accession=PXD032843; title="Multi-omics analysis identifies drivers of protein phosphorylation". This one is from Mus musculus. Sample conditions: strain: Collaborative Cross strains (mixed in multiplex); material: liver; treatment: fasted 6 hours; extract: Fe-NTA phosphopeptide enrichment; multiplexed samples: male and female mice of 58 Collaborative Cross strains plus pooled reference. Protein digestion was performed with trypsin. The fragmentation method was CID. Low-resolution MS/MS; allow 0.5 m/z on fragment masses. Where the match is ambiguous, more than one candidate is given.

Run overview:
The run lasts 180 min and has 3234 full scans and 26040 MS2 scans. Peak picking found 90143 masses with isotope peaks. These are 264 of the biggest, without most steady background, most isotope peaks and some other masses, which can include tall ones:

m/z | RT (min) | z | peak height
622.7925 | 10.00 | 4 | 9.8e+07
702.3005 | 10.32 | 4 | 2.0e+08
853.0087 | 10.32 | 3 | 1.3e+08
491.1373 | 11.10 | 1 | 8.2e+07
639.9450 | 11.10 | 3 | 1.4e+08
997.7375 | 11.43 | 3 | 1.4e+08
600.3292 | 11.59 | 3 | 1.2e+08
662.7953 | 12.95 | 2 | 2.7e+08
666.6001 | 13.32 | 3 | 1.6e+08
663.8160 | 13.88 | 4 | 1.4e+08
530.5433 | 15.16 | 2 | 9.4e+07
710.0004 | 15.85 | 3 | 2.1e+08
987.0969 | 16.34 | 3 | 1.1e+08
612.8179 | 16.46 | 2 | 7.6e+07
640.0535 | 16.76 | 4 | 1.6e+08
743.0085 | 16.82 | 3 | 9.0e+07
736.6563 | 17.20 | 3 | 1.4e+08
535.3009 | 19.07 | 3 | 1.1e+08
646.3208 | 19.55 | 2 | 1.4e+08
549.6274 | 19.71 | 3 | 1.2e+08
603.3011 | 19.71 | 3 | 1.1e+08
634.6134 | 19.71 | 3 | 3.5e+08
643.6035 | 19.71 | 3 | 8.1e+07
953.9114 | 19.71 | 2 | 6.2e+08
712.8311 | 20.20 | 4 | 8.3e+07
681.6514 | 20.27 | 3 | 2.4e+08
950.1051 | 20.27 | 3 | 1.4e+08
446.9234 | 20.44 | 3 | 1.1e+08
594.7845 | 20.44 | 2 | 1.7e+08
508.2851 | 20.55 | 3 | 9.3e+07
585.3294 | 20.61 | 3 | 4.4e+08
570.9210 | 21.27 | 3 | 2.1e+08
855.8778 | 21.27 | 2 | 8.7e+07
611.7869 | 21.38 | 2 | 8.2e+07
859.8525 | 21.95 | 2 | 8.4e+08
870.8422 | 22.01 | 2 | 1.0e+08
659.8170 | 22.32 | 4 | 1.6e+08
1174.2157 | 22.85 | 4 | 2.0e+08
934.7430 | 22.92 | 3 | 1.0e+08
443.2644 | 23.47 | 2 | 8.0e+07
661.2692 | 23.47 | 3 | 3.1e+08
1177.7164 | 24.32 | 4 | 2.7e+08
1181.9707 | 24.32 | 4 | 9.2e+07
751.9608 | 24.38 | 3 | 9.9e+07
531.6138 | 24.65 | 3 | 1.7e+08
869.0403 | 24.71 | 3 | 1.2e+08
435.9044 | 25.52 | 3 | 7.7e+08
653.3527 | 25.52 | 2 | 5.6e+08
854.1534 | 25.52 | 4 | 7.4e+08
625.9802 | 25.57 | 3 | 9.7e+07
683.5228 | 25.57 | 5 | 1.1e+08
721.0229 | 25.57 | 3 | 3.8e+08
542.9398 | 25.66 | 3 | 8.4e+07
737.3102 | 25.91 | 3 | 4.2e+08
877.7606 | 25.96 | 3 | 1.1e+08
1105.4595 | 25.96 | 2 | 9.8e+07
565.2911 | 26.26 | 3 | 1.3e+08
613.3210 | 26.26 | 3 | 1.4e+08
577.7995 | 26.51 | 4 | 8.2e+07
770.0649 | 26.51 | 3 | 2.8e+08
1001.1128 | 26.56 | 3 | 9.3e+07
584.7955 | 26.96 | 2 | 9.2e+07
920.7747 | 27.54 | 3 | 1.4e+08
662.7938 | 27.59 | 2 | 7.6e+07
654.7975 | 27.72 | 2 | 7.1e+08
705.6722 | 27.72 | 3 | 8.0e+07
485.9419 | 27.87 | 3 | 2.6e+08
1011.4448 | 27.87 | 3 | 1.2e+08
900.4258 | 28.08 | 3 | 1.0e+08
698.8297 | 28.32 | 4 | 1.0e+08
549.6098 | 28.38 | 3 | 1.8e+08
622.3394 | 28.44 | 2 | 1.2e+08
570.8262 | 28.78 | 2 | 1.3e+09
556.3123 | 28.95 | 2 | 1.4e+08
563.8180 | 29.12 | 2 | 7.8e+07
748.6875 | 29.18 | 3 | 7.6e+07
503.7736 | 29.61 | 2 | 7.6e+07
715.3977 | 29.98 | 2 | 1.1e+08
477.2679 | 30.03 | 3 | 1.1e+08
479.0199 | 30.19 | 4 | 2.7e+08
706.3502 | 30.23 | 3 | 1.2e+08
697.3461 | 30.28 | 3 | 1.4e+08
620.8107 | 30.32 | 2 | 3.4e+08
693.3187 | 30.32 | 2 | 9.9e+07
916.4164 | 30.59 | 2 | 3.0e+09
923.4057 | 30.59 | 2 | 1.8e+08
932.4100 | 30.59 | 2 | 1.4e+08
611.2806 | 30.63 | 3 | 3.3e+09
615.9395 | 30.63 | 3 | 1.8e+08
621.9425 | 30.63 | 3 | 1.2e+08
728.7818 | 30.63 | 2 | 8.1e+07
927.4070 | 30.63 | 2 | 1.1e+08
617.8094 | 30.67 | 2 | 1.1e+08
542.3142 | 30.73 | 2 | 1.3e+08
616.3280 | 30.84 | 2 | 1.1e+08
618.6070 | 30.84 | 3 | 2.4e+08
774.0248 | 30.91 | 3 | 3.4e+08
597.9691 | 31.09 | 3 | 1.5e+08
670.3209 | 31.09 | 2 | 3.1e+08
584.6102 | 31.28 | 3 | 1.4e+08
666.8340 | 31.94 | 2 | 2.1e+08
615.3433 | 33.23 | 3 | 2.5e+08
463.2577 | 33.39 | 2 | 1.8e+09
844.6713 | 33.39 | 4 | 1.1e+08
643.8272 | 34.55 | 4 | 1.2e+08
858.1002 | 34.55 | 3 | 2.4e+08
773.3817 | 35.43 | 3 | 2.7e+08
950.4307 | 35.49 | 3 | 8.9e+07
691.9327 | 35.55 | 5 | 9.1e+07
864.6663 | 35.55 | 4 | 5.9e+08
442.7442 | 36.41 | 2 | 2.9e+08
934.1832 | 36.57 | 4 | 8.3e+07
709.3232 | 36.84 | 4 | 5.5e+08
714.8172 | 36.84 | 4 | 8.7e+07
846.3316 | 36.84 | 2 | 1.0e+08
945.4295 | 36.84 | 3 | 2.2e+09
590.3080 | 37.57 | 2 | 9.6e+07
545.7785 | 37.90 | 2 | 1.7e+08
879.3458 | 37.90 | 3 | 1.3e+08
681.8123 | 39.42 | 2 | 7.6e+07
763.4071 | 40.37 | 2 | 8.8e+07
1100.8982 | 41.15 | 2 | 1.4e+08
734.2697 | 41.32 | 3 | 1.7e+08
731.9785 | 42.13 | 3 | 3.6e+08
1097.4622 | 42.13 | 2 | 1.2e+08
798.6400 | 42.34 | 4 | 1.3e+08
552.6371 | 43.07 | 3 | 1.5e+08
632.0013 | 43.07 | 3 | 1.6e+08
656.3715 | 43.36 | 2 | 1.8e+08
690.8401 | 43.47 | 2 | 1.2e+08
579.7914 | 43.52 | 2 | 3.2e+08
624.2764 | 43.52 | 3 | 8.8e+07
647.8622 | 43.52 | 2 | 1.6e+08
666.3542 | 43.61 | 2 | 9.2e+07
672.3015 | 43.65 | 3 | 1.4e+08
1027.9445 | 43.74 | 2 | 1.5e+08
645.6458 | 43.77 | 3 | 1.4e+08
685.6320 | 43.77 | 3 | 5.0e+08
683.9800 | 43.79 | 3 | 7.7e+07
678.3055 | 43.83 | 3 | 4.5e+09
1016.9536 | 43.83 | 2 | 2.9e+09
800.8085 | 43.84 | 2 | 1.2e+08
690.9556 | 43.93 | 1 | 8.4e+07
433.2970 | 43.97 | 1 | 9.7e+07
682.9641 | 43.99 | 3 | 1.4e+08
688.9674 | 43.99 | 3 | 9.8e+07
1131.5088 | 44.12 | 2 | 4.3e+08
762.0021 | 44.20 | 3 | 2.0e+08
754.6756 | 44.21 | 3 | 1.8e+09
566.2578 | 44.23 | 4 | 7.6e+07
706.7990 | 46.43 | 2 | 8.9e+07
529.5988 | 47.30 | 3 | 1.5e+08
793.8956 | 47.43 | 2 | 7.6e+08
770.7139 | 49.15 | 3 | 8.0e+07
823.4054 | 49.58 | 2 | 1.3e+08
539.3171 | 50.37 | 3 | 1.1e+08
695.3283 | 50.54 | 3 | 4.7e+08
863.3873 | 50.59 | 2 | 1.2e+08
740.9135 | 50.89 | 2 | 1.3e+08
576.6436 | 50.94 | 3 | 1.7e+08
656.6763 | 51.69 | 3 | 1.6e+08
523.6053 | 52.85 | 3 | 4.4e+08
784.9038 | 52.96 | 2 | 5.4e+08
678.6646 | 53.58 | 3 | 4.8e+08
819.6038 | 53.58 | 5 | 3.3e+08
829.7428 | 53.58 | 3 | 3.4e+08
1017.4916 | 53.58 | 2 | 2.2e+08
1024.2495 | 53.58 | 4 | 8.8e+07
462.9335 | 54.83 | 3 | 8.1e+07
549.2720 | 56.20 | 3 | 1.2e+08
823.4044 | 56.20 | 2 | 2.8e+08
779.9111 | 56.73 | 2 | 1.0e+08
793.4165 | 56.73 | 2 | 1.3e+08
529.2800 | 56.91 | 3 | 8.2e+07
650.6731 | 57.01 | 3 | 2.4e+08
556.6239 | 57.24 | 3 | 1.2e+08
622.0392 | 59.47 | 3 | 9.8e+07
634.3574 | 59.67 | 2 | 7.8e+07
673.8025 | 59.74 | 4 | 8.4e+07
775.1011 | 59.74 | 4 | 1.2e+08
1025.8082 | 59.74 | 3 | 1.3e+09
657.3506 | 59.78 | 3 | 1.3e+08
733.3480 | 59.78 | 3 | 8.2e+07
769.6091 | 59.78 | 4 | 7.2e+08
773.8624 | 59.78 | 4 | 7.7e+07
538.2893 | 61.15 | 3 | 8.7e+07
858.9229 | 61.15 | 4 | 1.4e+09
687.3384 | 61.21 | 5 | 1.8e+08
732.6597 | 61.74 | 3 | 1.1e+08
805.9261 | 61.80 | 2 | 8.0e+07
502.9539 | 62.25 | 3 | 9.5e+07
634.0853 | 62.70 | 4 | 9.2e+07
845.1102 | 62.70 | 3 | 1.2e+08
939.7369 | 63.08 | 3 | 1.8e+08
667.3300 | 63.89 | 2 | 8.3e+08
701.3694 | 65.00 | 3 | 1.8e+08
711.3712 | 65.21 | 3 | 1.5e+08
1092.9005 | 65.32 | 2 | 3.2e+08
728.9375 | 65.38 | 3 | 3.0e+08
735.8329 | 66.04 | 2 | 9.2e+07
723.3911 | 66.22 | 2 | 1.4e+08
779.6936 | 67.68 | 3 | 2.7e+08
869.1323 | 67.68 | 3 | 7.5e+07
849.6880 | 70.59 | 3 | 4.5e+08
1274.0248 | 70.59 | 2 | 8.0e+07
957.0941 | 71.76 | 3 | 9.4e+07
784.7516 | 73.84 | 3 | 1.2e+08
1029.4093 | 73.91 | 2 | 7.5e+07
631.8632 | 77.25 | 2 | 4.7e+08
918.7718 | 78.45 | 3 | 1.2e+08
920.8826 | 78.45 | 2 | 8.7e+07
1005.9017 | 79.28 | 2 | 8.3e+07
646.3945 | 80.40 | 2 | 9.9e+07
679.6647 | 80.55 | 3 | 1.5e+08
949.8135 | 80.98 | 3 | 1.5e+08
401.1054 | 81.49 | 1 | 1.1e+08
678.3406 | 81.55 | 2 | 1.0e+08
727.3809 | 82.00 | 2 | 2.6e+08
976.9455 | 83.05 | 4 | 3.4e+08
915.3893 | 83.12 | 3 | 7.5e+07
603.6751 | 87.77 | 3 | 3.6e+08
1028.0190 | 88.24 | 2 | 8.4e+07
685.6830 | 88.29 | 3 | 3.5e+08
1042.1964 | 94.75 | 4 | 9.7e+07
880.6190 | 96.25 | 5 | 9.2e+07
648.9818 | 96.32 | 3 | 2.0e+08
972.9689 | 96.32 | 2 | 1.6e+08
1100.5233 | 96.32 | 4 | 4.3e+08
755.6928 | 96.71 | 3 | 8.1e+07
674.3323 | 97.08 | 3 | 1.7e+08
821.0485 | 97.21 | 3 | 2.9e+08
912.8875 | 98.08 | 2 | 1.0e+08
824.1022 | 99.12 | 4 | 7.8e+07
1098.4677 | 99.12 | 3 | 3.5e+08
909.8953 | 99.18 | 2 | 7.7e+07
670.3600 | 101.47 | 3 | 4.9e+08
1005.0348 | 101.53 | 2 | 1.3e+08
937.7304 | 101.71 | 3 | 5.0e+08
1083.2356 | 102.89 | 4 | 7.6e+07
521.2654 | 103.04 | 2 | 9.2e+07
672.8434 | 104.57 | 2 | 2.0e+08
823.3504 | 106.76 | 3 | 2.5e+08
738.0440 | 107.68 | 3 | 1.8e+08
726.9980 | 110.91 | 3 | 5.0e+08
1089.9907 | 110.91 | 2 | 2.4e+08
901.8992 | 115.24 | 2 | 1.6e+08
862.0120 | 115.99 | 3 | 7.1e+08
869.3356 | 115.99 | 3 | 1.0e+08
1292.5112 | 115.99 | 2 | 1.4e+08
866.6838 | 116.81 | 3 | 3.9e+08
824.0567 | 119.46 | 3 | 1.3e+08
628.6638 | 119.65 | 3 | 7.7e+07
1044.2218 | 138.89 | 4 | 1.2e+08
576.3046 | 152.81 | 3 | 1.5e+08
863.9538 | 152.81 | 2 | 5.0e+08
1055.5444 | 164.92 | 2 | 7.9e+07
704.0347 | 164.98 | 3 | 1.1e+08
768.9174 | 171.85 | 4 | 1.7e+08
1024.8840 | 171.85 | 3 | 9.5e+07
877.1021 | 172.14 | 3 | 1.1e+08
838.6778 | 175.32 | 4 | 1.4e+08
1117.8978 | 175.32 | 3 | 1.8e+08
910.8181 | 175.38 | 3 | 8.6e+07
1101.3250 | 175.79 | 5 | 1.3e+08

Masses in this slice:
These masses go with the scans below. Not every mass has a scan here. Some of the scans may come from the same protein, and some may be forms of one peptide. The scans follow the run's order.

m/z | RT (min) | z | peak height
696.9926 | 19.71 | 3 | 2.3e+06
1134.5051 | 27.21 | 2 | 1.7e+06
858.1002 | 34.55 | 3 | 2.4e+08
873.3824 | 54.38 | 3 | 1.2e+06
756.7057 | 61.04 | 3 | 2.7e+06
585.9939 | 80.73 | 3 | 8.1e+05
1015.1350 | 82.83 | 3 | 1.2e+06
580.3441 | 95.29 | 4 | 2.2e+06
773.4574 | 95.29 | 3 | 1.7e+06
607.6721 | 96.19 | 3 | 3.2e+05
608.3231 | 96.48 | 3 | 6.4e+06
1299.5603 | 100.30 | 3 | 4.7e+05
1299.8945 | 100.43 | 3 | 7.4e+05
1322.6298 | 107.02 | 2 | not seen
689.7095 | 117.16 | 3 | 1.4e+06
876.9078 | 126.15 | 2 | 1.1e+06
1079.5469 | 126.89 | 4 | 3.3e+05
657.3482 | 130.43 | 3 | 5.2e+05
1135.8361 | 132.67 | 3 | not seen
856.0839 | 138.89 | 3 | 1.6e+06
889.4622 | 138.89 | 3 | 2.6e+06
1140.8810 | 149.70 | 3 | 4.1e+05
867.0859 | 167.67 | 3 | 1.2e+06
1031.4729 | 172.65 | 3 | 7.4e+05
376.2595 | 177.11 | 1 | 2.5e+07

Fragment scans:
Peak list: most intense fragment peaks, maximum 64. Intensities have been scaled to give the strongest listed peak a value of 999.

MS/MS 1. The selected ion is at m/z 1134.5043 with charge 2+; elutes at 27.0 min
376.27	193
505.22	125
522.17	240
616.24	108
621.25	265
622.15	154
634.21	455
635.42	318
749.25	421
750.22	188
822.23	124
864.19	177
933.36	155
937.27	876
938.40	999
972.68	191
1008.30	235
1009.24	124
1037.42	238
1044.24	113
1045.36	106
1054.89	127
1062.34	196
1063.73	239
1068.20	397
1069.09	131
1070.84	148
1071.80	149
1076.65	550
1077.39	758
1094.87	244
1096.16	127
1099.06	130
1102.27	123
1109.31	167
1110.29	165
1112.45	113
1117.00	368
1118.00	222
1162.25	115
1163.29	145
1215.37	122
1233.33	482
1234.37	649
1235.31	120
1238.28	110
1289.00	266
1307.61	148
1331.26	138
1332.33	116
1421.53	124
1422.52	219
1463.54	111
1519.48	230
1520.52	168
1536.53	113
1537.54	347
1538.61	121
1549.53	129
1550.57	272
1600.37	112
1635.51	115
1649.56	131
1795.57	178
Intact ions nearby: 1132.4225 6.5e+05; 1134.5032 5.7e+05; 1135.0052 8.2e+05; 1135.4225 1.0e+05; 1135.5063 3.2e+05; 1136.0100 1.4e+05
Proposed peptide: [+229.1629]-EYVSNDATQS[+79.9663]DDEEK[+229.1629] (80%); or [+229.1629]-EYVSNDAT[+79.9663]QSDDEEK[+229.1629] (20%)
Protein: WD repeat-containing protein 44 (Wdr44, Q6NVE8)
Peak assignments for the first candidate:
- y1, 376.27
- y2, 505.22
- b2, 522.17
- y3-18, 616.24
- b3, 621.25
- y3, 634.21
- y4, 749.25
- y4 13C, 750.22
- b5, 822.23
- y5, 864.19
- y6-98, 933.36
- b6, 937.27
- b7, 1008.30
- b7 13C, 1009.24
- b8, 1109.31
- y9-98, 1233.33
- b11-98, 1421.53
- b11, 1519.48
- b11 13C, 1520.52
- b12-98, 1536.53
- y12-98, 1549.53

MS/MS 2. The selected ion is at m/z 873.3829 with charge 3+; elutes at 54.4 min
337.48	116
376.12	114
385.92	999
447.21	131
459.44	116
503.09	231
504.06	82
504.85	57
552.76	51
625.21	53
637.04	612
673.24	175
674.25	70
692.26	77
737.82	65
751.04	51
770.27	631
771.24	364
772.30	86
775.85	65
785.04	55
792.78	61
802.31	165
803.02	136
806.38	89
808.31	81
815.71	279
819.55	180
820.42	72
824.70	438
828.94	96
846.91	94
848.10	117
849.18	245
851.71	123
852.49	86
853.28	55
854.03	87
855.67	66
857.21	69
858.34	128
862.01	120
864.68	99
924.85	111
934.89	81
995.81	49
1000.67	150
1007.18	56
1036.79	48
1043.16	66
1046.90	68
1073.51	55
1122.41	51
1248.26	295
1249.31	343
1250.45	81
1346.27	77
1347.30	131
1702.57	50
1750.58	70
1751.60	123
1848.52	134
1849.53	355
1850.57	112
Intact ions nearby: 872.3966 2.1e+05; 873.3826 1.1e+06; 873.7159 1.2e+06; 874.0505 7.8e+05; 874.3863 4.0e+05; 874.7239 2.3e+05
Proposed peptide: [+229.1629]-AFNEDEDS[+79.9663]EPEEM[+15.9949]PPEAK[+229.1629] (99%)
Protein: PEST proteolytic signal-containing nuclear protein (Pcnp, Q6P8I4)
Peak assignments:
- y1, 376.12
- y5(2+), 385.92
- y2, 447.21
- y6(2+), 459.44
- b9-98(2+), 625.21
- y9(2+), 637.04
- y10-18(2+), 692.26
- b11-98(2+), 737.82
- y5, 770.27
- y5 13C, 771.24
- y11-18(2+), 775.85
- y11(2+), 785.04
- b12-98(2+), 802.31
- b5, 806.38
- b12(2+), 851.71
- b13(2+), 924.85
- y16-98(2+), 1036.79
- b9-98, 1248.26
- b9, 1346.27
- b13-98, 1750.58
- b13, 1848.52

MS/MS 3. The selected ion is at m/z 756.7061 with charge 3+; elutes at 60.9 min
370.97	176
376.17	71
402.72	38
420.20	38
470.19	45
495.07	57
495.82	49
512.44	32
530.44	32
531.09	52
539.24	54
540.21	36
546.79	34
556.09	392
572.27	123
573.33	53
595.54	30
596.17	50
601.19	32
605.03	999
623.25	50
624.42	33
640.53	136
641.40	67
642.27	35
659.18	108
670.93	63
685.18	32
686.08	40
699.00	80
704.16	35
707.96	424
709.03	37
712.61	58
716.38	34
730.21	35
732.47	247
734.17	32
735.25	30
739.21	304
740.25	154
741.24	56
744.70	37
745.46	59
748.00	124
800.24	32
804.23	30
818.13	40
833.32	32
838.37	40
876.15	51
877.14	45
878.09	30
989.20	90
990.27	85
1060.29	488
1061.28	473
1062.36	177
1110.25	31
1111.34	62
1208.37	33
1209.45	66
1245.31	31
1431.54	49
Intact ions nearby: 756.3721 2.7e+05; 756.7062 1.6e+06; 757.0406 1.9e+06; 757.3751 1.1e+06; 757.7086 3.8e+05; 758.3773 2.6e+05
Proposed peptide: [+229.1629]-EQNC[+57.0215]DLAPSGEVS[+79.9663]PVK[+229.1629] (99%)
Protein: Microprocessor complex subunit DGCR8 (Dgcr8, Q9EQM6)
Peak assignments:
- y1, 376.17
- y8(2+), 556.09
- y3, 572.27
- y3 13C, 573.33
- b3, 601.19
- y9(2+), 605.03
- y10(2+), 640.53
- y4, 739.21
- y5, 838.37
- b5, 876.15
- b6, 989.20
- b7, 1060.29
- y8, 1111.34
- y9, 1208.37

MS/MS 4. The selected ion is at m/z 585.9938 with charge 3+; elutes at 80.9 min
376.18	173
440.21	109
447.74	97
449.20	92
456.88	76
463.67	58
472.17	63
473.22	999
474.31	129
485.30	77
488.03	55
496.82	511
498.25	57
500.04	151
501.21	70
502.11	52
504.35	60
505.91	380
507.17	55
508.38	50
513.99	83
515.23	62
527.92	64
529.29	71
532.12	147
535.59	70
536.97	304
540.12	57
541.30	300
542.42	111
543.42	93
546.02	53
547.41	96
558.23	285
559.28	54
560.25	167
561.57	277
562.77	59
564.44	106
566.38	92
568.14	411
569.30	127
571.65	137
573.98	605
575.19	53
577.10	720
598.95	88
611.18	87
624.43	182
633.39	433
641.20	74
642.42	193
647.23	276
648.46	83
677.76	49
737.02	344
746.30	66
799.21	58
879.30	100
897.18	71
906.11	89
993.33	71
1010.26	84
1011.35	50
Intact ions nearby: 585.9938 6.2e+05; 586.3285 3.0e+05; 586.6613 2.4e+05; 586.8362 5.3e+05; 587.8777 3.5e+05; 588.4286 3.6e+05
Proposed peptide: [+229.1629]-ALSGS[+79.9663]ATLVSSPK[+229.1629] (80%); or [+229.1629]-ALSGSAT[+79.9663]LVSSPK[+229.1629] (15%)
Protein: Transmembrane and coiled-coil domains protein 2 (Tmcc2, Q80W04)
Peak assignments for the first candidate:
- y1, 376.18
- b7-18(2+), 440.21
- b7(2+), 449.20
- b8-98(2+), 456.88
- y2, 473.22
- y2 13C, 474.31
- b8-18(2+), 496.82
- b8(2+), 505.91
- b4, 558.23
- b4 13C, 559.28
- y3, 560.25
- b10(2+), 598.95
- b11-18(2+), 633.39
- b11(2+), 642.42
- y4, 647.23
- y5, 746.30
- b7-18, 879.30

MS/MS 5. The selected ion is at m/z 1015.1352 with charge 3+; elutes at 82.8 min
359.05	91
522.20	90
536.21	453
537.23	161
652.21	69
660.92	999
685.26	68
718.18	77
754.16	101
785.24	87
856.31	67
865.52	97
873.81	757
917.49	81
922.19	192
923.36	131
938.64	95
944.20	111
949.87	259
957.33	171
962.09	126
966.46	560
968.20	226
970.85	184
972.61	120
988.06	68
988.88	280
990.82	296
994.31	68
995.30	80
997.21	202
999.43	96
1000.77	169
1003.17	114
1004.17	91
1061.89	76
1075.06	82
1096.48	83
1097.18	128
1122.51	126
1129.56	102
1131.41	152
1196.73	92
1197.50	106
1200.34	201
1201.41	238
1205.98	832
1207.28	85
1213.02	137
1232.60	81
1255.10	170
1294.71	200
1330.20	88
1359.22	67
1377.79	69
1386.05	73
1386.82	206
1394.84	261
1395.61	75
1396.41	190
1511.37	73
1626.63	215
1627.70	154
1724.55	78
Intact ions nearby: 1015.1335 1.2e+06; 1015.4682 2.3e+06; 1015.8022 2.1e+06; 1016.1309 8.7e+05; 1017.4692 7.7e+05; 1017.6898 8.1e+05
Proposed peptide: [+229.1629]-EYYS[+79.9663]TESEPLTNGGQRPSSDTFLR (80%); or [+229.1629]-EYYST[+79.9663]ESEPLTNGGQRPSSDTFLR (10%); or [+229.1629]-EYYSTES[+79.9663]EPLTNGGQRPSSDTFLR (5%)
Protein: Bridge-like lipid transfer protein family member 3B (Bltp3b, A2RSJ4)
Peak assignments for the first candidate:
- b1, 359.05
- b2, 522.20
- y4, 536.21
- y4 13C, 537.23
- y12(2+), 660.92
- b3, 685.26
- y13(2+), 718.18
- y16(2+), 873.81
- y18-18(2+), 972.61
- b16(2+), 1061.89
- y20(2+), 1096.48
- b19(2+), 1197.50
- b20-98(2+), 1205.98
- b23-98(2+), 1386.05

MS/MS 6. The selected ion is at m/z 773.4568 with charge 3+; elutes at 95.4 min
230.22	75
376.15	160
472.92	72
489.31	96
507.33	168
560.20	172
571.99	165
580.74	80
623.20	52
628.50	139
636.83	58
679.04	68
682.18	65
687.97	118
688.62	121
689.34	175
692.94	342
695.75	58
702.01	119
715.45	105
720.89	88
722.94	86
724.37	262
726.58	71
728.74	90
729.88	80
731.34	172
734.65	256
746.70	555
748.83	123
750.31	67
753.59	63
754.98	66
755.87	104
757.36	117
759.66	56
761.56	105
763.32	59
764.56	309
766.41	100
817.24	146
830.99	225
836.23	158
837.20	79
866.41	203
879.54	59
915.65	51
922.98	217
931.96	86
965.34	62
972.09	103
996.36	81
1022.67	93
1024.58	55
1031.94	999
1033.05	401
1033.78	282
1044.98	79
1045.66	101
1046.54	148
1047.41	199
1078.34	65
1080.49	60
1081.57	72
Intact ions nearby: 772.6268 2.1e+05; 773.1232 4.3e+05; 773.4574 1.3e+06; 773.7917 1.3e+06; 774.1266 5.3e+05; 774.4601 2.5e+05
Proposed peptide: [+229.1629]-K[+229.1629]K[+229.1629]S[+79.9663]ELEFEALK[+229.1629] (99%)
Protein: WD repeat-containing protein 44 (Wdr44, Q6NVE8)
Peak assignments:
- y1, 376.15
- b2(2+), 472.92
- y2, 489.31
- b3-98(2+), 507.33
- y3, 560.20
- b5-98(2+), 628.50
- y9(2+), 687.97
- y4, 689.34
- b6-98(2+), 692.94
- b7-98(2+), 766.41
- b8-98(2+), 830.99
- y5, 836.23
- y5 13C, 837.20
- y10(2+) or b9-98(2+), 866.41
- b9(2+), 915.65
- b10-98(2+), 922.98
- y6, 965.34
- b10(2+), 972.09
- y7, 1078.34

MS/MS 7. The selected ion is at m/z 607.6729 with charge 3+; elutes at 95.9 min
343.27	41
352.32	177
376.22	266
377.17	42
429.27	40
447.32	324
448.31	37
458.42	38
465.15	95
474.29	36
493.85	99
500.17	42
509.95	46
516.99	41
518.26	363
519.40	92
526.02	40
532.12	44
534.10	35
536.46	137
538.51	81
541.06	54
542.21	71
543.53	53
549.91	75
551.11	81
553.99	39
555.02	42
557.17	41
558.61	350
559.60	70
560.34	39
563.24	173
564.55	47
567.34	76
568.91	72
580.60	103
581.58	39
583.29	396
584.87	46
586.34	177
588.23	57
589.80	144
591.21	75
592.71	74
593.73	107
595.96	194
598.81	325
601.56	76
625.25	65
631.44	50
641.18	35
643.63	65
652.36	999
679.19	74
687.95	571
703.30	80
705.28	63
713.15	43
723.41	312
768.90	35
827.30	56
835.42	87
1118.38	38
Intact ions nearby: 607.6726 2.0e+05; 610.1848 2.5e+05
Proposed peptide: [+229.1629]-LPMGM[+15.9949]TAENLAAK[+229.1629] (55%); or [+229.1629]-LPM[+15.9949]GMTAENLAAK[+229.1629] (35%)
Protein: 3-ketoacyl-CoA thiolase, mitochondrial (Acaa2, Q8BWT1)
Peak assignments for the first candidate:
- b1, 343.27
- y1, 376.22
- y1 13C, 377.17
- y2, 447.32
- y2 13C, 448.31
- b7-18(2+) or y7-17(2+), 465.15
- b7(2+), 474.29
- y3, 518.26
- y3 13C, 519.40
- b8(2+), 538.51
- b9(2+), 595.96
- y4, 631.44
- b10(2+), 652.36
- b11(2+), 687.95
- b12(2+), 723.41

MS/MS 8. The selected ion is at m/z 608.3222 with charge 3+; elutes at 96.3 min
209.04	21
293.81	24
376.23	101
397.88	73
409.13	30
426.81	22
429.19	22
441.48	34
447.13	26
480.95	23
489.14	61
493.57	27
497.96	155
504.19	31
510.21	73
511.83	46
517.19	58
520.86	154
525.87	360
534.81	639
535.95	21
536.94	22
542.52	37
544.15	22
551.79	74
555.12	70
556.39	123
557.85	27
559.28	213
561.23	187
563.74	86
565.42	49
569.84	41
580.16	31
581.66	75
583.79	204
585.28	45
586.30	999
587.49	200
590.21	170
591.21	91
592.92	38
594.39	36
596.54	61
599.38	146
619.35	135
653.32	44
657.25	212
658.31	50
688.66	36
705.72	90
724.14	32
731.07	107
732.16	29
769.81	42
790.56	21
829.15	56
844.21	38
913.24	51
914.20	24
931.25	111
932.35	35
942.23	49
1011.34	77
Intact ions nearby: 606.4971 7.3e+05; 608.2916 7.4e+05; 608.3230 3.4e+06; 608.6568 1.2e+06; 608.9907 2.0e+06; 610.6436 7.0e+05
Proposed peptide: [+229.1629]-SMS[+79.9663]VDLSHAPLK[+229.1629] (65%); or [+229.1629]-S[+79.9663]MSVDLSHAPLK[+229.1629] (30%)
Protein: Bridge-like lipid transfer protein family member 3B (Bltp3b, A2RSJ4)
Peak assignments for the first candidate:
- y1, 376.23
- y7(2+), 497.96
- b3-98, 517.19
- b8-98(2+), 534.81
- b8(2+), 583.79
- y3, 586.30
- y3 13C, 587.49
- b9(2+), 619.35
- y4, 657.25
- y4 13C, 658.31
- b5, 829.15
- b7-98, 931.25
- b7-98 13C, 932.35
- b6, 942.23

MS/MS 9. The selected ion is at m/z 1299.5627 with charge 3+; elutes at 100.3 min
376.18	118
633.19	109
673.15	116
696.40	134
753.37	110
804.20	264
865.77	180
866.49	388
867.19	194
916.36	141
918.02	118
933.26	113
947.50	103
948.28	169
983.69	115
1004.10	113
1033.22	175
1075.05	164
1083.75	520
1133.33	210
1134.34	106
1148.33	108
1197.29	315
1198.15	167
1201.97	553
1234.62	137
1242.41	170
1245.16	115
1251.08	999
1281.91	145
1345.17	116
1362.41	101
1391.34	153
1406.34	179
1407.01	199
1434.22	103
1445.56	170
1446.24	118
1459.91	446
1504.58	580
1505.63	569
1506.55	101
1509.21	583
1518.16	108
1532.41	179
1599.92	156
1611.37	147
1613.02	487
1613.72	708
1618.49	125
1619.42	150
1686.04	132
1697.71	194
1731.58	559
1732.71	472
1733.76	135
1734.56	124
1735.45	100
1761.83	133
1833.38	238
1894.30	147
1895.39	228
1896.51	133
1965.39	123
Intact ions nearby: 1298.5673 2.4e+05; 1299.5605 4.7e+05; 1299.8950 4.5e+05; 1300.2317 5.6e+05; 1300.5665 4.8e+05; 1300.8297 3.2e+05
Proposed peptide: [+229.1629]-EEEEEEEEEINIYAVT[+79.9663]EEESDEEGNQEK[+229.1629] (65%); or [+229.1629]-EEEEEEEEEINIYAVTEEES[+79.9663]DEEGNQEK[+229.1629] (25%)
Protein: Pre-mRNA-splicing factor ISY1 homolog (Isy1, Q69ZQ2)
Peak assignments for the first candidate:
- y1, 376.18
- y3, 633.19
- y5, 804.20
- b12(2+), 866.49
- y6-17, 916.36
- y6, 933.26
- b14(2+), 983.69
- b6, 1004.10
- b15(2+), 1033.22
- y16(2+), 1083.75
- b7, 1133.33
- b7 13C, 1134.34
- y18(2+), 1197.29
- b9, 1391.34
- b10, 1504.58
- b10 13C, 1505.63
- b11, 1618.49
- b11 13C, 1619.42
- b12, 1731.58
- b12 13C, 1732.71

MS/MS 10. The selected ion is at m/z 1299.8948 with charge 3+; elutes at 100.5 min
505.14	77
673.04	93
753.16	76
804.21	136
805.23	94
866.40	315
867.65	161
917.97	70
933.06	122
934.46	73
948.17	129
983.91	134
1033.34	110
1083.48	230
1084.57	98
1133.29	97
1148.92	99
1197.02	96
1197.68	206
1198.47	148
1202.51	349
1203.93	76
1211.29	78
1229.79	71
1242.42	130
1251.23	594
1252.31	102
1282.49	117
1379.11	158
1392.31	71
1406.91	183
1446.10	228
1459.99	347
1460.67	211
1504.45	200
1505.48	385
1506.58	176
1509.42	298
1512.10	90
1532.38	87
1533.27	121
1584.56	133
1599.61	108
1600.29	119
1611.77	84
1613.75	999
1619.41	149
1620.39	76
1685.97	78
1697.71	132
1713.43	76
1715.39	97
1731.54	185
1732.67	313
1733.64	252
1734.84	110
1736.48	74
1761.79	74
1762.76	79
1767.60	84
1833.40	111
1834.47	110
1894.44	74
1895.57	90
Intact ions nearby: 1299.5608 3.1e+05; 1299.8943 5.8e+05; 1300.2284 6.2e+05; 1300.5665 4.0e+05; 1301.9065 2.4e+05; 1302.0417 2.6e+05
Proposed peptide: [+229.1629]-EEEEEEEEEINIYAVT[+79.9663]EEESDEEGNQEK[+229.1629] as its M+1 isotope (35%); or [+229.1629]-EEEEEEEEEIN[+0.9840]IYAVTEEES[+79.9663]DEEGNQEK[+229.1629] (35%); or [+229.1629]-EEEEEEEEEINIYAVTEEES[+79.9663]DEEGNQEK[+229.1629] as its M+1 isotope (10%)
Protein: Pre-mRNA-splicing factor ISY1 homolog (Isy1, Q69ZQ2)
Peak assignments for the first candidate:
- y2, 505.14
- y5, 804.21
- b12(2+), 866.40
- b14(2+), 983.91
- b15(2+), 1033.34
- y16(2+), 1083.48
- b7, 1133.29
- y18(2+), 1197.02
- b10, 1504.45
- y11-17, 1505.48
- y11-17 13C, 1506.58
- y23(2+), 1512.10
- b12-18, 1713.43
- b12, 1731.54
- b13, 1894.44
- b13 13C, 1895.57

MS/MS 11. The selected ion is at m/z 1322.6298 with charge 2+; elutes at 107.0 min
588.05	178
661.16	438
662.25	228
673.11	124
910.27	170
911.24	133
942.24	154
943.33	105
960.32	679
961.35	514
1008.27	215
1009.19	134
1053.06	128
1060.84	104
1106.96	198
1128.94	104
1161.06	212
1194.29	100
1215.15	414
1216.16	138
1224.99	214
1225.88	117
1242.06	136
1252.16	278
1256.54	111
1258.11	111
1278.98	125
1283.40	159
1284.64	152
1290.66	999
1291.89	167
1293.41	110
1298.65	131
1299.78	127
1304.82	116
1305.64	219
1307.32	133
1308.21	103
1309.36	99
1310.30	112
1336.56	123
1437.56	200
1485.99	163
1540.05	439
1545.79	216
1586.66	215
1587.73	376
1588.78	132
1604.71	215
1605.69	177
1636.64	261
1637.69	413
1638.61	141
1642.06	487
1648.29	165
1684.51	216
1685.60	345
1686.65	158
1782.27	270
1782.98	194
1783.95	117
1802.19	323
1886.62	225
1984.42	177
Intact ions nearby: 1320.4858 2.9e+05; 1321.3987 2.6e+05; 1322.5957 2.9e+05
Proposed peptide: [+229.1629]-AS[+79.9663]PITNDGEDEFVPSDGLDK[+229.1629] (60%); or [+229.1629]-ASPIT[+79.9663]NDGEDEFVPSDGLDK[+229.1629] (30%)
Protein: DNA topoisomerase 2-beta (Top2b, Q64511)
Peak assignments for the first candidate:
- y4, 661.16
- y4 13C, 662.25
- b7-98, 910.27
- y7, 960.32
- y7 13C, 961.35
- b7, 1008.27
- b7 13C, 1009.19
- b9, 1194.29
- b13-98, 1586.66
- y13, 1636.64
- b13, 1684.51

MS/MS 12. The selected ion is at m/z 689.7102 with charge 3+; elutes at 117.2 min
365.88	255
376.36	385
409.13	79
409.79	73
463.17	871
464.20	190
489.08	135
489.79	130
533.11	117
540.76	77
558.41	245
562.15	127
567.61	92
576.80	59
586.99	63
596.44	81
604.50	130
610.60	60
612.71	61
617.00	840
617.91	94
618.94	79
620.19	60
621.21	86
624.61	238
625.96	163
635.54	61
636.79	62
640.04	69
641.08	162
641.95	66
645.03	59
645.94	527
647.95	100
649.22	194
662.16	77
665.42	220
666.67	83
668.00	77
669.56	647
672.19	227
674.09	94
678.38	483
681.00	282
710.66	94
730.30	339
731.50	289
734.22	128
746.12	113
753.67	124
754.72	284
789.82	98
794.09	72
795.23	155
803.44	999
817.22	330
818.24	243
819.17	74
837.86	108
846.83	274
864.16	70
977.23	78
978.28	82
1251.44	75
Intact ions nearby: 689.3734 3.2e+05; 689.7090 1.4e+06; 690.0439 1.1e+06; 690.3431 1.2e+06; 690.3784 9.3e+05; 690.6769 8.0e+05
Proposed peptide: [+229.1629]-AAS[+79.9663]DPLLSSVSPAVSK[+229.1629] (75%); or [+229.1629]-AASDPLLS[+79.9663]SVSPAVSK[+229.1629] (10%)
Protein: Transcription factor E3 (Tfe3, Q64092)
Peak assignments for the first candidate:
- y5(2+), 365.88
- y1, 376.36
- y6(2+), 409.13
- y2, 463.17
- y2 13C, 464.20
- b8(2+), 533.11
- y3, 562.15
- b10-18(2+), 617.00
- b10(2+), 625.96
- b11(2+), 669.56
- y5, 730.30
- b13(2+) or b14-98(2+), 753.67
- y6, 817.22
- b15(2+), 846.83
- b6, 864.16
- b7, 977.23

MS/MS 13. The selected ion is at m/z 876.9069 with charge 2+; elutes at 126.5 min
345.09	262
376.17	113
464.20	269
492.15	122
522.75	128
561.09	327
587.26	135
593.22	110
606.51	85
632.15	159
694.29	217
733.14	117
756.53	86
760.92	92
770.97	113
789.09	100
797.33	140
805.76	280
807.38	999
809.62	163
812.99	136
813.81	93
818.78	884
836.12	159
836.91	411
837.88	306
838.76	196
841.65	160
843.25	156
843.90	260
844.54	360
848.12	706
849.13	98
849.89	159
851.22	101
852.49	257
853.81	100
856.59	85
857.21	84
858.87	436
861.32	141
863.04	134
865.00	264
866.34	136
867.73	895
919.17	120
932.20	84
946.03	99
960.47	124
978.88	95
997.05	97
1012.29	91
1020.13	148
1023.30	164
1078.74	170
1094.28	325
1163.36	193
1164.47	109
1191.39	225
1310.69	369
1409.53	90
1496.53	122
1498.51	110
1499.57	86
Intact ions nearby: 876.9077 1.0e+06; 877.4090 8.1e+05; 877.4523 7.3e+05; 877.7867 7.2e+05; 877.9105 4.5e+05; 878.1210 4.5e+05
Proposed peptide: [+229.1629]-DFS[+79.9663]ATDLTEFAAR (95%)
Protein: 3-ketoacyl-CoA thiolase, mitochondrial (Acaa2, Q8BWT1)
Peak assignments:
- b1, 345.09
- y4 or a2, 464.20
- b2, 492.15
- b3-98, 561.09
- y5, 593.22
- y6, 694.29
- y7, 807.38
- p-18(2+), 867.73
- y9, 1023.30
- y10, 1094.28
- y12-98, 1310.69
- b11-98, 1409.53

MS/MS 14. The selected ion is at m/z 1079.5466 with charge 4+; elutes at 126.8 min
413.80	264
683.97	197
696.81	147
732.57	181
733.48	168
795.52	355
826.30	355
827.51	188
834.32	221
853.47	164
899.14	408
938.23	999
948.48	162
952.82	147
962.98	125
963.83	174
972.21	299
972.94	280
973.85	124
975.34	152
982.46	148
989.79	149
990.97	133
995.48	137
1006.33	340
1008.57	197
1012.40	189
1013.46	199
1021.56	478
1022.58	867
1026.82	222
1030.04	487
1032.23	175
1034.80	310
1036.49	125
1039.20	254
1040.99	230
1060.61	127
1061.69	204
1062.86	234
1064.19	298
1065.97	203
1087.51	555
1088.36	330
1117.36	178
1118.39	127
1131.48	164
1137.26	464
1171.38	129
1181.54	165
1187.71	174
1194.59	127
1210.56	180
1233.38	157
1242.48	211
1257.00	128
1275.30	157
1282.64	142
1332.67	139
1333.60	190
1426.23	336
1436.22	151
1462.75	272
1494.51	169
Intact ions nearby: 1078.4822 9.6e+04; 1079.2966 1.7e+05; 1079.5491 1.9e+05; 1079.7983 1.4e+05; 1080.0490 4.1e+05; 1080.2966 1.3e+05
Proposed peptide: [+229.1629]-VK[+229.1629]AS[+79.9663]PITNDGEDEFVPSDGLDK[+229.1629]DEYAFSSGK[+229.1629] as its M+1 isotope (55%); or [+229.1629]-VK[+229.1629]ASPIT[+79.9663]NDGEDEFVPSDGLDK[+229.1629]DEYAFSSGK[+229.1629] as its M+1 isotope (35%); or [+229.1629]-VK[+229.1629]AS[+79.9663]PITN[+0.9840]DGEDEFVPSDGLDK[+229.1629]DEYAFSSGK[+229.1629] (5%)
Protein: DNA topoisomerase 2-beta (Top2b, Q64511)
Peak assignments for the first candidate:
- b9-98(2+), 683.97
- y10(2+), 795.52
- b11(2+), 826.30
- b13-98(2+), 899.14
- y13(2+), 938.23
- b5, 1021.56
- y15(2+), 1039.20
- y16(2+), 1087.51
- y17(2+), 1137.26
- y18(2+) or y29(3+), 1210.56
- b20-98(2+), 1257.00
- y19(2+), 1275.30
- y20(2+) or b8-17, 1332.67

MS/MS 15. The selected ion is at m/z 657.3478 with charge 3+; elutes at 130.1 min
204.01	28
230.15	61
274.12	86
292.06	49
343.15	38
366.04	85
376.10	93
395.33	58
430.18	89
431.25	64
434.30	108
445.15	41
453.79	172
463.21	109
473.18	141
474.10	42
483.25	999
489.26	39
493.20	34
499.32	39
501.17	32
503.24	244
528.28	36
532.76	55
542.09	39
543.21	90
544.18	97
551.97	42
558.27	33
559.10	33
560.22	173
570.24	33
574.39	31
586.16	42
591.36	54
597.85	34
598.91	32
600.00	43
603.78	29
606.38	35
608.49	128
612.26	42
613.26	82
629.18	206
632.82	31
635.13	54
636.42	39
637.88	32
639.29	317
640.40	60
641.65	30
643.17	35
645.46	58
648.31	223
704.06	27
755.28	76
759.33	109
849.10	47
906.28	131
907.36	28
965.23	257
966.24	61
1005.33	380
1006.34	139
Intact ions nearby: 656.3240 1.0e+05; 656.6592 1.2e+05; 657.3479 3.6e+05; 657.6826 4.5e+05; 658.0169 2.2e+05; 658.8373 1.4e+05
Proposed peptide: [+229.1629]-SEALEFVPIDS[+79.9663]PK[+229.1629] (99%)
Protein: Lysine-rich nucleolar protein 1 (Knop1, Q9Z2Q2)
Peak assignments:
- y1, 376.10
- y6-98(2+), 434.30
- b6(2+), 453.79
- y2, 473.18
- y2 13C, 474.10
- y6(2+), 483.25
- b7(2+), 503.24
- y7(2+), 532.76
- y3-98, 542.09
- y8(2+), 606.38
- b9(2+), 608.49
- b4-18, 612.26
- y4, 755.28
- b5, 759.33
- b6, 906.28
- b6 13C, 907.36
- y6, 965.23
- y6 13C, 966.24
- b7, 1005.33
- b7 13C, 1006.34

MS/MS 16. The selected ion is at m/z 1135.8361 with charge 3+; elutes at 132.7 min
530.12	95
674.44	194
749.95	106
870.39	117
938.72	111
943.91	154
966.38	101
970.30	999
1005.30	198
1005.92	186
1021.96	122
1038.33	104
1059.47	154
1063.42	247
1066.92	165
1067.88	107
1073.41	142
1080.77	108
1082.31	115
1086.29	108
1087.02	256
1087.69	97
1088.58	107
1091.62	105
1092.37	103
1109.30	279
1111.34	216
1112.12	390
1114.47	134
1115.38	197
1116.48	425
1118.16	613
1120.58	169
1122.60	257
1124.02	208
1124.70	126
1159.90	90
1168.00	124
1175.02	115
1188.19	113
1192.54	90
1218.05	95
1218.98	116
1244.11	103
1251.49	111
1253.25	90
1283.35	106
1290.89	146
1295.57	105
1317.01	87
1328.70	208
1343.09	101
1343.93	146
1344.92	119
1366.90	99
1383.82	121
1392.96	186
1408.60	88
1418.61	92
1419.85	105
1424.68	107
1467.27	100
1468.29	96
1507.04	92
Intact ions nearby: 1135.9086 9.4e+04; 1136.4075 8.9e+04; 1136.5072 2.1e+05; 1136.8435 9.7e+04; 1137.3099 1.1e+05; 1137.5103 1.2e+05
Proposed peptide: [+42.0106]-ASES[+79.9663]DTEEFYDAPEDVHLGTGYPVGSPGK[+229.1629] (35%); or [+42.0106]-AS[+79.9663]ESDTEEFYDAPEDVHLGTGYPVGSPGK[+229.1629] (30%); or [+42.0106]-ASESDT[+79.9663]EEFYDAPEDVHLGTGYPVGSPGK[+229.1629] (15%); or [+42.0106]-ASESDTEEFY[+79.9663]DAPEDVHLGTGYPVGSPGK[+229.1629] (5%)
Protein: WD repeat-containing protein 44 (Wdr44, Q6NVE8)
Peak assignments for the first candidate:
- y5, 674.44
- y13(2+), 749.95
- y7, 870.39
- y17(2+), 970.30
- y18(2+), 1005.92
- b9, 1118.16
- y21(2+), 1218.05
- b23(2+), 1317.01
- b24(2+), 1366.90

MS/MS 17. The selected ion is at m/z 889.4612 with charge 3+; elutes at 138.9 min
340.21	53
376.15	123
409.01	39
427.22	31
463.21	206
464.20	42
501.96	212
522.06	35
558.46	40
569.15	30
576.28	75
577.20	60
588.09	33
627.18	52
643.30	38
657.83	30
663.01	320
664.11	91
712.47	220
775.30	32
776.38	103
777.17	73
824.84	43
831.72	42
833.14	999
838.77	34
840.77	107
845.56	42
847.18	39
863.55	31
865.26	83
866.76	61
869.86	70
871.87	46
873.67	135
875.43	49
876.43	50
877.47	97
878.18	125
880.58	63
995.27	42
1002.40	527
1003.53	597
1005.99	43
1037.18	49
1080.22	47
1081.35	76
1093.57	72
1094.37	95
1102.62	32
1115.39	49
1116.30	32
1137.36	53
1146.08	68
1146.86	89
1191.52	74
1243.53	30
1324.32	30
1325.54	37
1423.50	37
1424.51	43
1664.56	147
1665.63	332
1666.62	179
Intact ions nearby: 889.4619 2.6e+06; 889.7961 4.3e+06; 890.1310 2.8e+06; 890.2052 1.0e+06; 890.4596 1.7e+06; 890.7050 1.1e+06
Proposed peptide: [+229.1629]-ATS[+79.9663]PSNNVDEVQIPEISLSK[+229.1629] (75%); or [+229.1629]-ATSPS[+79.9663]NNVDEVQIPEISLSK[+229.1629] (10%); or [+229.1629]-AT[+79.9663]SPSNNVDEVQIPEISLSK[+229.1629] (10%)
Protein: Lysine-rich nucleolar protein 1 (Knop1, Q9Z2Q2)
Peak assignments for the first candidate:
- y1, 376.15
- y2, 463.21
- y2 13C, 464.20
- y7(2+), 501.96
- b3, 569.15
- y3, 576.28
- b11(2+), 712.47
- y5, 776.38
- b13(2+), 833.14
- y7 or b16(2+), 1002.40
- b18-18(2+), 1093.57
- b18(2+), 1102.62
- b19(2+), 1146.08
- y9, 1243.53
- b10, 1324.32
- b11-98, 1325.54
- b11, 1423.50
- b13, 1664.56

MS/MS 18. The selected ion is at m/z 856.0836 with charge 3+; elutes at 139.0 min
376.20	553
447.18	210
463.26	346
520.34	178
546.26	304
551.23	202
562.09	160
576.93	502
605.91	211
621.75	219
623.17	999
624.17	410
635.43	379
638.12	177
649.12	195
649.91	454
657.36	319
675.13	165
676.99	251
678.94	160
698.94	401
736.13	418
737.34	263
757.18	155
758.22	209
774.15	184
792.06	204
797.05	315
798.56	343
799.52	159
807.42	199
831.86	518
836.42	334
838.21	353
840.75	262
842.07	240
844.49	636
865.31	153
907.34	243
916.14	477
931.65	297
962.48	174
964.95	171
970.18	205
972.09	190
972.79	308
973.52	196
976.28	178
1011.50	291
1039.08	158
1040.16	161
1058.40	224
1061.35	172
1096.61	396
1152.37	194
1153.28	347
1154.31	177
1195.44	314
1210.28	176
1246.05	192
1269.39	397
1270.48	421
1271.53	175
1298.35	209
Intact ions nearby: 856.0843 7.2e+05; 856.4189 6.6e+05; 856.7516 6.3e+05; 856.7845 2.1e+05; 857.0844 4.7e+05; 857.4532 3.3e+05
Proposed peptide: [+229.1629]-LC[+47.9847]GSGFQSIVSGC[+57.0215]QEIC[+57.0215]SK[+229.1629] (85%)
Protein: 3-ketoacyl-CoA thiolase, mitochondrial (Acaa2, Q8BWT1)
Peak assignments:
- y1, 376.20
- y2, 463.26
- b3, 551.23
- y3, 623.17
- y3 13C, 624.17
- b10(2+), 635.43
- b4, 638.12
- y9(2+), 649.12
- b11(2+), 678.94
- y10(2+), 698.94
- y4, 736.13
- y12(2+), 798.56
- b6, 842.07
- y5, 865.31
- b15(2+), 916.14
- y15(2+), 964.95
- b7, 970.18
- b16(2+), 972.79
- y6-17, 976.28
- b9-18, 1152.37
- y7, 1153.28
- y7 13C, 1154.31
- y8, 1210.28
- b10, 1269.39

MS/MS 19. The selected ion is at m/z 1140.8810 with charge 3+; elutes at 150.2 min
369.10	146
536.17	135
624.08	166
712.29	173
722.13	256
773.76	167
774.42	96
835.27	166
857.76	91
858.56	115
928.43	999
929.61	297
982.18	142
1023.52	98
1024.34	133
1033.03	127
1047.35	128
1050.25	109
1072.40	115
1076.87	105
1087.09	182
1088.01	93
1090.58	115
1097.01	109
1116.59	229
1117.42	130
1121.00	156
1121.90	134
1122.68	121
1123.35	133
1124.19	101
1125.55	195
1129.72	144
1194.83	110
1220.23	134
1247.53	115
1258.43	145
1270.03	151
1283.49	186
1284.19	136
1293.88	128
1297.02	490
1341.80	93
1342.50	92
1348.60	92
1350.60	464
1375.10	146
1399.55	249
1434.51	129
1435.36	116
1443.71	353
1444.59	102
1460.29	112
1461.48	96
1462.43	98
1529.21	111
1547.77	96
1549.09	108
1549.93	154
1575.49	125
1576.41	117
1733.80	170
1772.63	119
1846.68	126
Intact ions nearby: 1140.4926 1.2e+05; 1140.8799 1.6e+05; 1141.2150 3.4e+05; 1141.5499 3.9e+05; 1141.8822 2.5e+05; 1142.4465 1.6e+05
Proposed peptide: [+229.1629]-VVANVSEPETQYSVLNSNDYFIDAS[+79.9663]PPR (90%)
Protein: Lysine-rich nucleolar protein 1 (Knop1, Q9Z2Q2)
Peak assignments:
- y3, 369.10
- y4, 536.17
- b5, 712.29
- y6, 722.13
- y7, 835.27
- b7, 928.43
- b7 13C, 929.61
- y8, 982.18
- y9-98, 1047.35
- b20(2+), 1220.23
- y21(2+), 1247.53
- b22(2+), 1350.60
- y13, 1575.49
- y13 13C, 1576.41

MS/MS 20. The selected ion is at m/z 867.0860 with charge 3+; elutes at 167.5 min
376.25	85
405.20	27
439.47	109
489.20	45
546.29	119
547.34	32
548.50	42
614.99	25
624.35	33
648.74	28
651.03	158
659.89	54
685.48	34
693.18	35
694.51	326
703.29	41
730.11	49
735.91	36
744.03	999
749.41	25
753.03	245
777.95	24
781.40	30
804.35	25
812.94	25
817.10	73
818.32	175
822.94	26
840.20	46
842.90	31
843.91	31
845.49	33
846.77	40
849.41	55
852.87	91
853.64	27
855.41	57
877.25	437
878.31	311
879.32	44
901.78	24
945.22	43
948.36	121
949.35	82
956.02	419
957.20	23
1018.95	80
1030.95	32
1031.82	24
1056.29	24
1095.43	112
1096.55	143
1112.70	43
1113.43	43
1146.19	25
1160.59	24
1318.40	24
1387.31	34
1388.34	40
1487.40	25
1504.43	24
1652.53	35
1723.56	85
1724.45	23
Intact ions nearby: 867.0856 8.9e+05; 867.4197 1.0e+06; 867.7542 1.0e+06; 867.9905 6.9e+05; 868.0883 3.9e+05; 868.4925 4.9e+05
Proposed peptide: [+229.1629]-FDS[+79.9663]NEEDTASVFAPSFGLK[+229.1629] (95%)
Protein: DNA topoisomerase 2-beta (Top2b, Q64511)
Peak assignments:
- y1, 376.25
- y6(2+), 439.47
- y2, 489.20
- y3, 546.29
- y3 13C, 547.34
- b9-18(2+) or b9-17(2+), 651.03
- b9(2+), 659.89
- y4, 693.18
- b10-18(2+), 694.51
- b10(2+), 703.29
- b11-18(2+), 744.03
- b11(2+), 753.03
- b5-98, 804.35
- b13-98(2+), 812.94
- y14(2+), 849.41
- b13-18(2+), 852.87
- y6, 877.25
- y6 13C, 878.31
- y7, 948.36
- y7 13C, 949.35
- y8, 1095.43
- b7, 1146.19
- b9, 1318.40
- b10-17, 1388.34
- b11-17, 1487.40
- b11, 1504.43

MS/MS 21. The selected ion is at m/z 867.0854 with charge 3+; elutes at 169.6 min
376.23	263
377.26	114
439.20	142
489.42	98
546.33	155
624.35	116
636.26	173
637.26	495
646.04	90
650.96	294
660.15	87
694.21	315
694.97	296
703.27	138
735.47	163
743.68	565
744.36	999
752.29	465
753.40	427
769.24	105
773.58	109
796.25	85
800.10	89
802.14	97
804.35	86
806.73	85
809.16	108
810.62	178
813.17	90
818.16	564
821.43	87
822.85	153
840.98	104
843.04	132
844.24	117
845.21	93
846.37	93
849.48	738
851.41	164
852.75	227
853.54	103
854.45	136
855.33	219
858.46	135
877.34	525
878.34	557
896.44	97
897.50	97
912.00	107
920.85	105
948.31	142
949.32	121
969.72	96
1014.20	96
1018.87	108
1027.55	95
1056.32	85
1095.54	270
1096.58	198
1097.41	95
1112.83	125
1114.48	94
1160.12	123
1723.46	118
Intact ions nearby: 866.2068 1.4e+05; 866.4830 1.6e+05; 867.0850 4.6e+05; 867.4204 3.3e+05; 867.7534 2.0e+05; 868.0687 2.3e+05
The same precursor as scan 20, but 2 min later. Recurring here: scan 20's b10(2+), y1, y2, y3, y6, y6(2+), y8 and y14(2+).
Proposed peptide: [+229.1629]-FDS[+79.9663]NEEDTASVFAPSFGLK[+229.1629] (85%); or [+229.1629]-FDSNEEDT[+79.9663]ASVFAPSFGLK[+229.1629] (10%)
Protein: DNA topoisomerase 2-beta (Top2b, Q64511)
Peak assignments for the first candidate:
- y1, 376.23
- y6(2+), 439.20
- y2, 489.42
- y3, 546.33
- b8(2+), 624.35
- b9(2+), 660.15
- b10-18(2+), 694.21
- b10(2+), 703.27
- b11-18(2+), 743.68
- b5-98, 804.35
- y14(2+), 849.48
- b13-18(2+), 852.75
- y6, 877.34
- b6-17, 1014.20
- b16(2+), 1027.55
- b17(2+), 1056.32
- y8, 1095.54
- y8 13C, 1096.58

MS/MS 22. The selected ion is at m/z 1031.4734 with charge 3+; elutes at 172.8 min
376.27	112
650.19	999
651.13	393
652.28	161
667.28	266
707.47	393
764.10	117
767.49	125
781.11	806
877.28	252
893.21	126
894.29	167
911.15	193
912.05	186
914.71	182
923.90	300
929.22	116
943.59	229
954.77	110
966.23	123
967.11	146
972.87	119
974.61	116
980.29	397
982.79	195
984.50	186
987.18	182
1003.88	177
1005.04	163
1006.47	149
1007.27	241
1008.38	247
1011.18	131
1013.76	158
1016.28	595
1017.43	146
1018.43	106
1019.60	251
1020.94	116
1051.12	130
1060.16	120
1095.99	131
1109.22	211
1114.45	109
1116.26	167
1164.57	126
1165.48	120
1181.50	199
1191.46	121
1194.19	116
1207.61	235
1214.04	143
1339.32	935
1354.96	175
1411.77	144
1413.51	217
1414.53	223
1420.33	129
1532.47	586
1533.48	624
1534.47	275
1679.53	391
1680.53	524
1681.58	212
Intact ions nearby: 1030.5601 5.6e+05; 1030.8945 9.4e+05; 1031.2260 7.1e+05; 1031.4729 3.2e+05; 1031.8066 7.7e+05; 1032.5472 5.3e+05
Proposed peptide: [+229.1629]-TS[+79.9663]FDQDSDVDIFPSDFTSEPPALPR (45%); or [+229.1629]-TSFDQDS[+79.9663]DVDIFPSDFTSEPPALPR (35%); or [+229.1629]-T[+79.9663]SFDQDSDVDIFPSDFTSEPPALPR (5%)
Protein: DNA topoisomerase 2-beta (Top2b, Q64511)
Peak assignments for the first candidate:
- y6, 650.19
- y6 13C, 651.13
- y13(2+), 707.47
- y14(2+), 781.11
- y10, 1114.45
- b22(2+), 1354.96
- y13, 1413.51
- y13 13C, 1414.53
- b11, 1532.47
- b11 13C, 1533.48
- b12, 1679.53

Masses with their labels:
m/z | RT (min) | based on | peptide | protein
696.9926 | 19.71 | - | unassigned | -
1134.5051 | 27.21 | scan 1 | [+229.1629]-EYVSNDATQS[+79.9663]DDEEK[+229.1629] (site uncertain) | Wdr44
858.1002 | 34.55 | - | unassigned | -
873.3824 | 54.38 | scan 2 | [+229.1629]-AFNEDEDS[+79.9663]EPEEM[+15.9949]PPEAK[+229.1629] | Pcnp
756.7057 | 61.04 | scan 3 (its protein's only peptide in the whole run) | [+229.1629]-EQNC[+57.0215]DLAPSGEVS[+79.9663]PVK[+229.1629] | Dgcr8 (rests on one peptide)
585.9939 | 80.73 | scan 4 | [+229.1629]-ALSGS[+79.9663]ATLVSSPK[+229.1629] (site uncertain) | Tmcc2
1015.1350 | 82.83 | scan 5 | [+229.1629]-EYYS[+79.9663]TESEPLTNGGQRPSSDTFLR (site uncertain) | Bltp3b
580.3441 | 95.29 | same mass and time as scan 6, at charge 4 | [+229.1629]-K[+229.1629]K[+229.1629]S[+79.9663]ELEFEALK[+229.1629] | Wdr44
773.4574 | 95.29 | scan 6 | [+229.1629]-K[+229.1629]K[+229.1629]S[+79.9663]ELEFEALK[+229.1629] | Wdr44
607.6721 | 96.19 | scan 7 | [+229.1629]-LPMGM[+15.9949]TAENLAAK[+229.1629] (site uncertain) | Acaa2
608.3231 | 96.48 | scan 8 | [+229.1629]-SMS[+79.9663]VDLSHAPLK[+229.1629] (site uncertain) | Bltp3b
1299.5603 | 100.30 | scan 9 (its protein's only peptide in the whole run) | [+229.1629]-EEEEEEEEEINIYAVT[+79.9663]EEESDEEGNQEK[+229.1629] (site uncertain) | Isy1 (rests on one peptide)
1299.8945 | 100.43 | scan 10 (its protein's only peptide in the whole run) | [+229.1629]-EEEEEEEEEINIYAVT[+79.9663]EEESDEEGNQEK[+229.1629] as its M+1 isotope (modification uncertain) | Isy1 (rests on one peptide)
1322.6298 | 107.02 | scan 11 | [+229.1629]-AS[+79.9663]PITNDGEDEFVPSDGLDK[+229.1629] (site uncertain) | Top2b
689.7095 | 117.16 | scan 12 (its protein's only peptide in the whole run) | [+229.1629]-AAS[+79.9663]DPLLSSVSPAVSK[+229.1629] (site uncertain) | Tfe3 (rests on one peptide)
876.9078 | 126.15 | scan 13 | [+229.1629]-DFS[+79.9663]ATDLTEFAAR | Acaa2
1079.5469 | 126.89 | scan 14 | [+229.1629]-VK[+229.1629]AS[+79.9663]PITNDGEDEFVPSDGLDK[+229.1629]DEYAFSSGK[+229.1629] as its M+1 isotope (modification uncertain) | Top2b
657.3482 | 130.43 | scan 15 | [+229.1629]-SEALEFVPIDS[+79.9663]PK[+229.1629] | Knop1
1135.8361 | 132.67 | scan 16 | [+42.0106]-ASES[+79.9663]DTEEFYDAPEDVHLGTGYPVGSPGK[+229.1629] (site uncertain) | Wdr44
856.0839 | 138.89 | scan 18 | [+229.1629]-LC[+47.9847]GSGFQSIVSGC[+57.0215]QEIC[+57.0215]SK[+229.1629] | Acaa2
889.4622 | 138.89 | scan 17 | [+229.1629]-ATS[+79.9663]PSNNVDEVQIPEISLSK[+229.1629] (site uncertain) | Knop1
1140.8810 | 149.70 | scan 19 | [+229.1629]-VVANVSEPETQYSVLNSNDYFIDAS[+79.9663]PPR | Knop1
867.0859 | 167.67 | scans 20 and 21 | [+229.1629]-FDS[+79.9663]NEEDTASVFAPSFGLK[+229.1629] | Top2b
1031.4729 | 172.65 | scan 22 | [+229.1629]-TS[+79.9663]FDQDSDVDIFPSDFTSEPPALPR (site uncertain) | Top2b
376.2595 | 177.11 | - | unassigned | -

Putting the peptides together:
- Scans 1, 6 and 16: 3 peptides of WD repeat-containing protein 44 (Wdr44, Q6NVE8). These scans cover residues 2-30, 262-272 and 396-410 of its 915 residues.
- Scans 5 and 8: 2 peptides of Bridge-like lipid transfer protein family member 3B (Bltp3b, A2RSJ4). These scans cover residues 771-794 and 932-943 of its 1457 residues.
- Scans 7, 13 and 18: 3 peptides of 3-ketoacyl-CoA thiolase, mitochondrial (Acaa2, Q8BWT1). These scans cover residues 26-38, 91-109 and 159-171 of its 397 residues.
- Scans 11, 14, 20, 21 and 22: 4 peptides of DNA topoisomerase 2-beta (Top2b, Q64511). These scans cover residues 1384-1414, 1451-1469 and 1562-1586 of its 1612 residues.
- Scans 15, 17 and 19: 3 peptides of Lysine-rich nucleolar protein 1 (Knop1, Q9Z2Q2). These scans cover residues 27-74 and 251-263 of its 478 residues.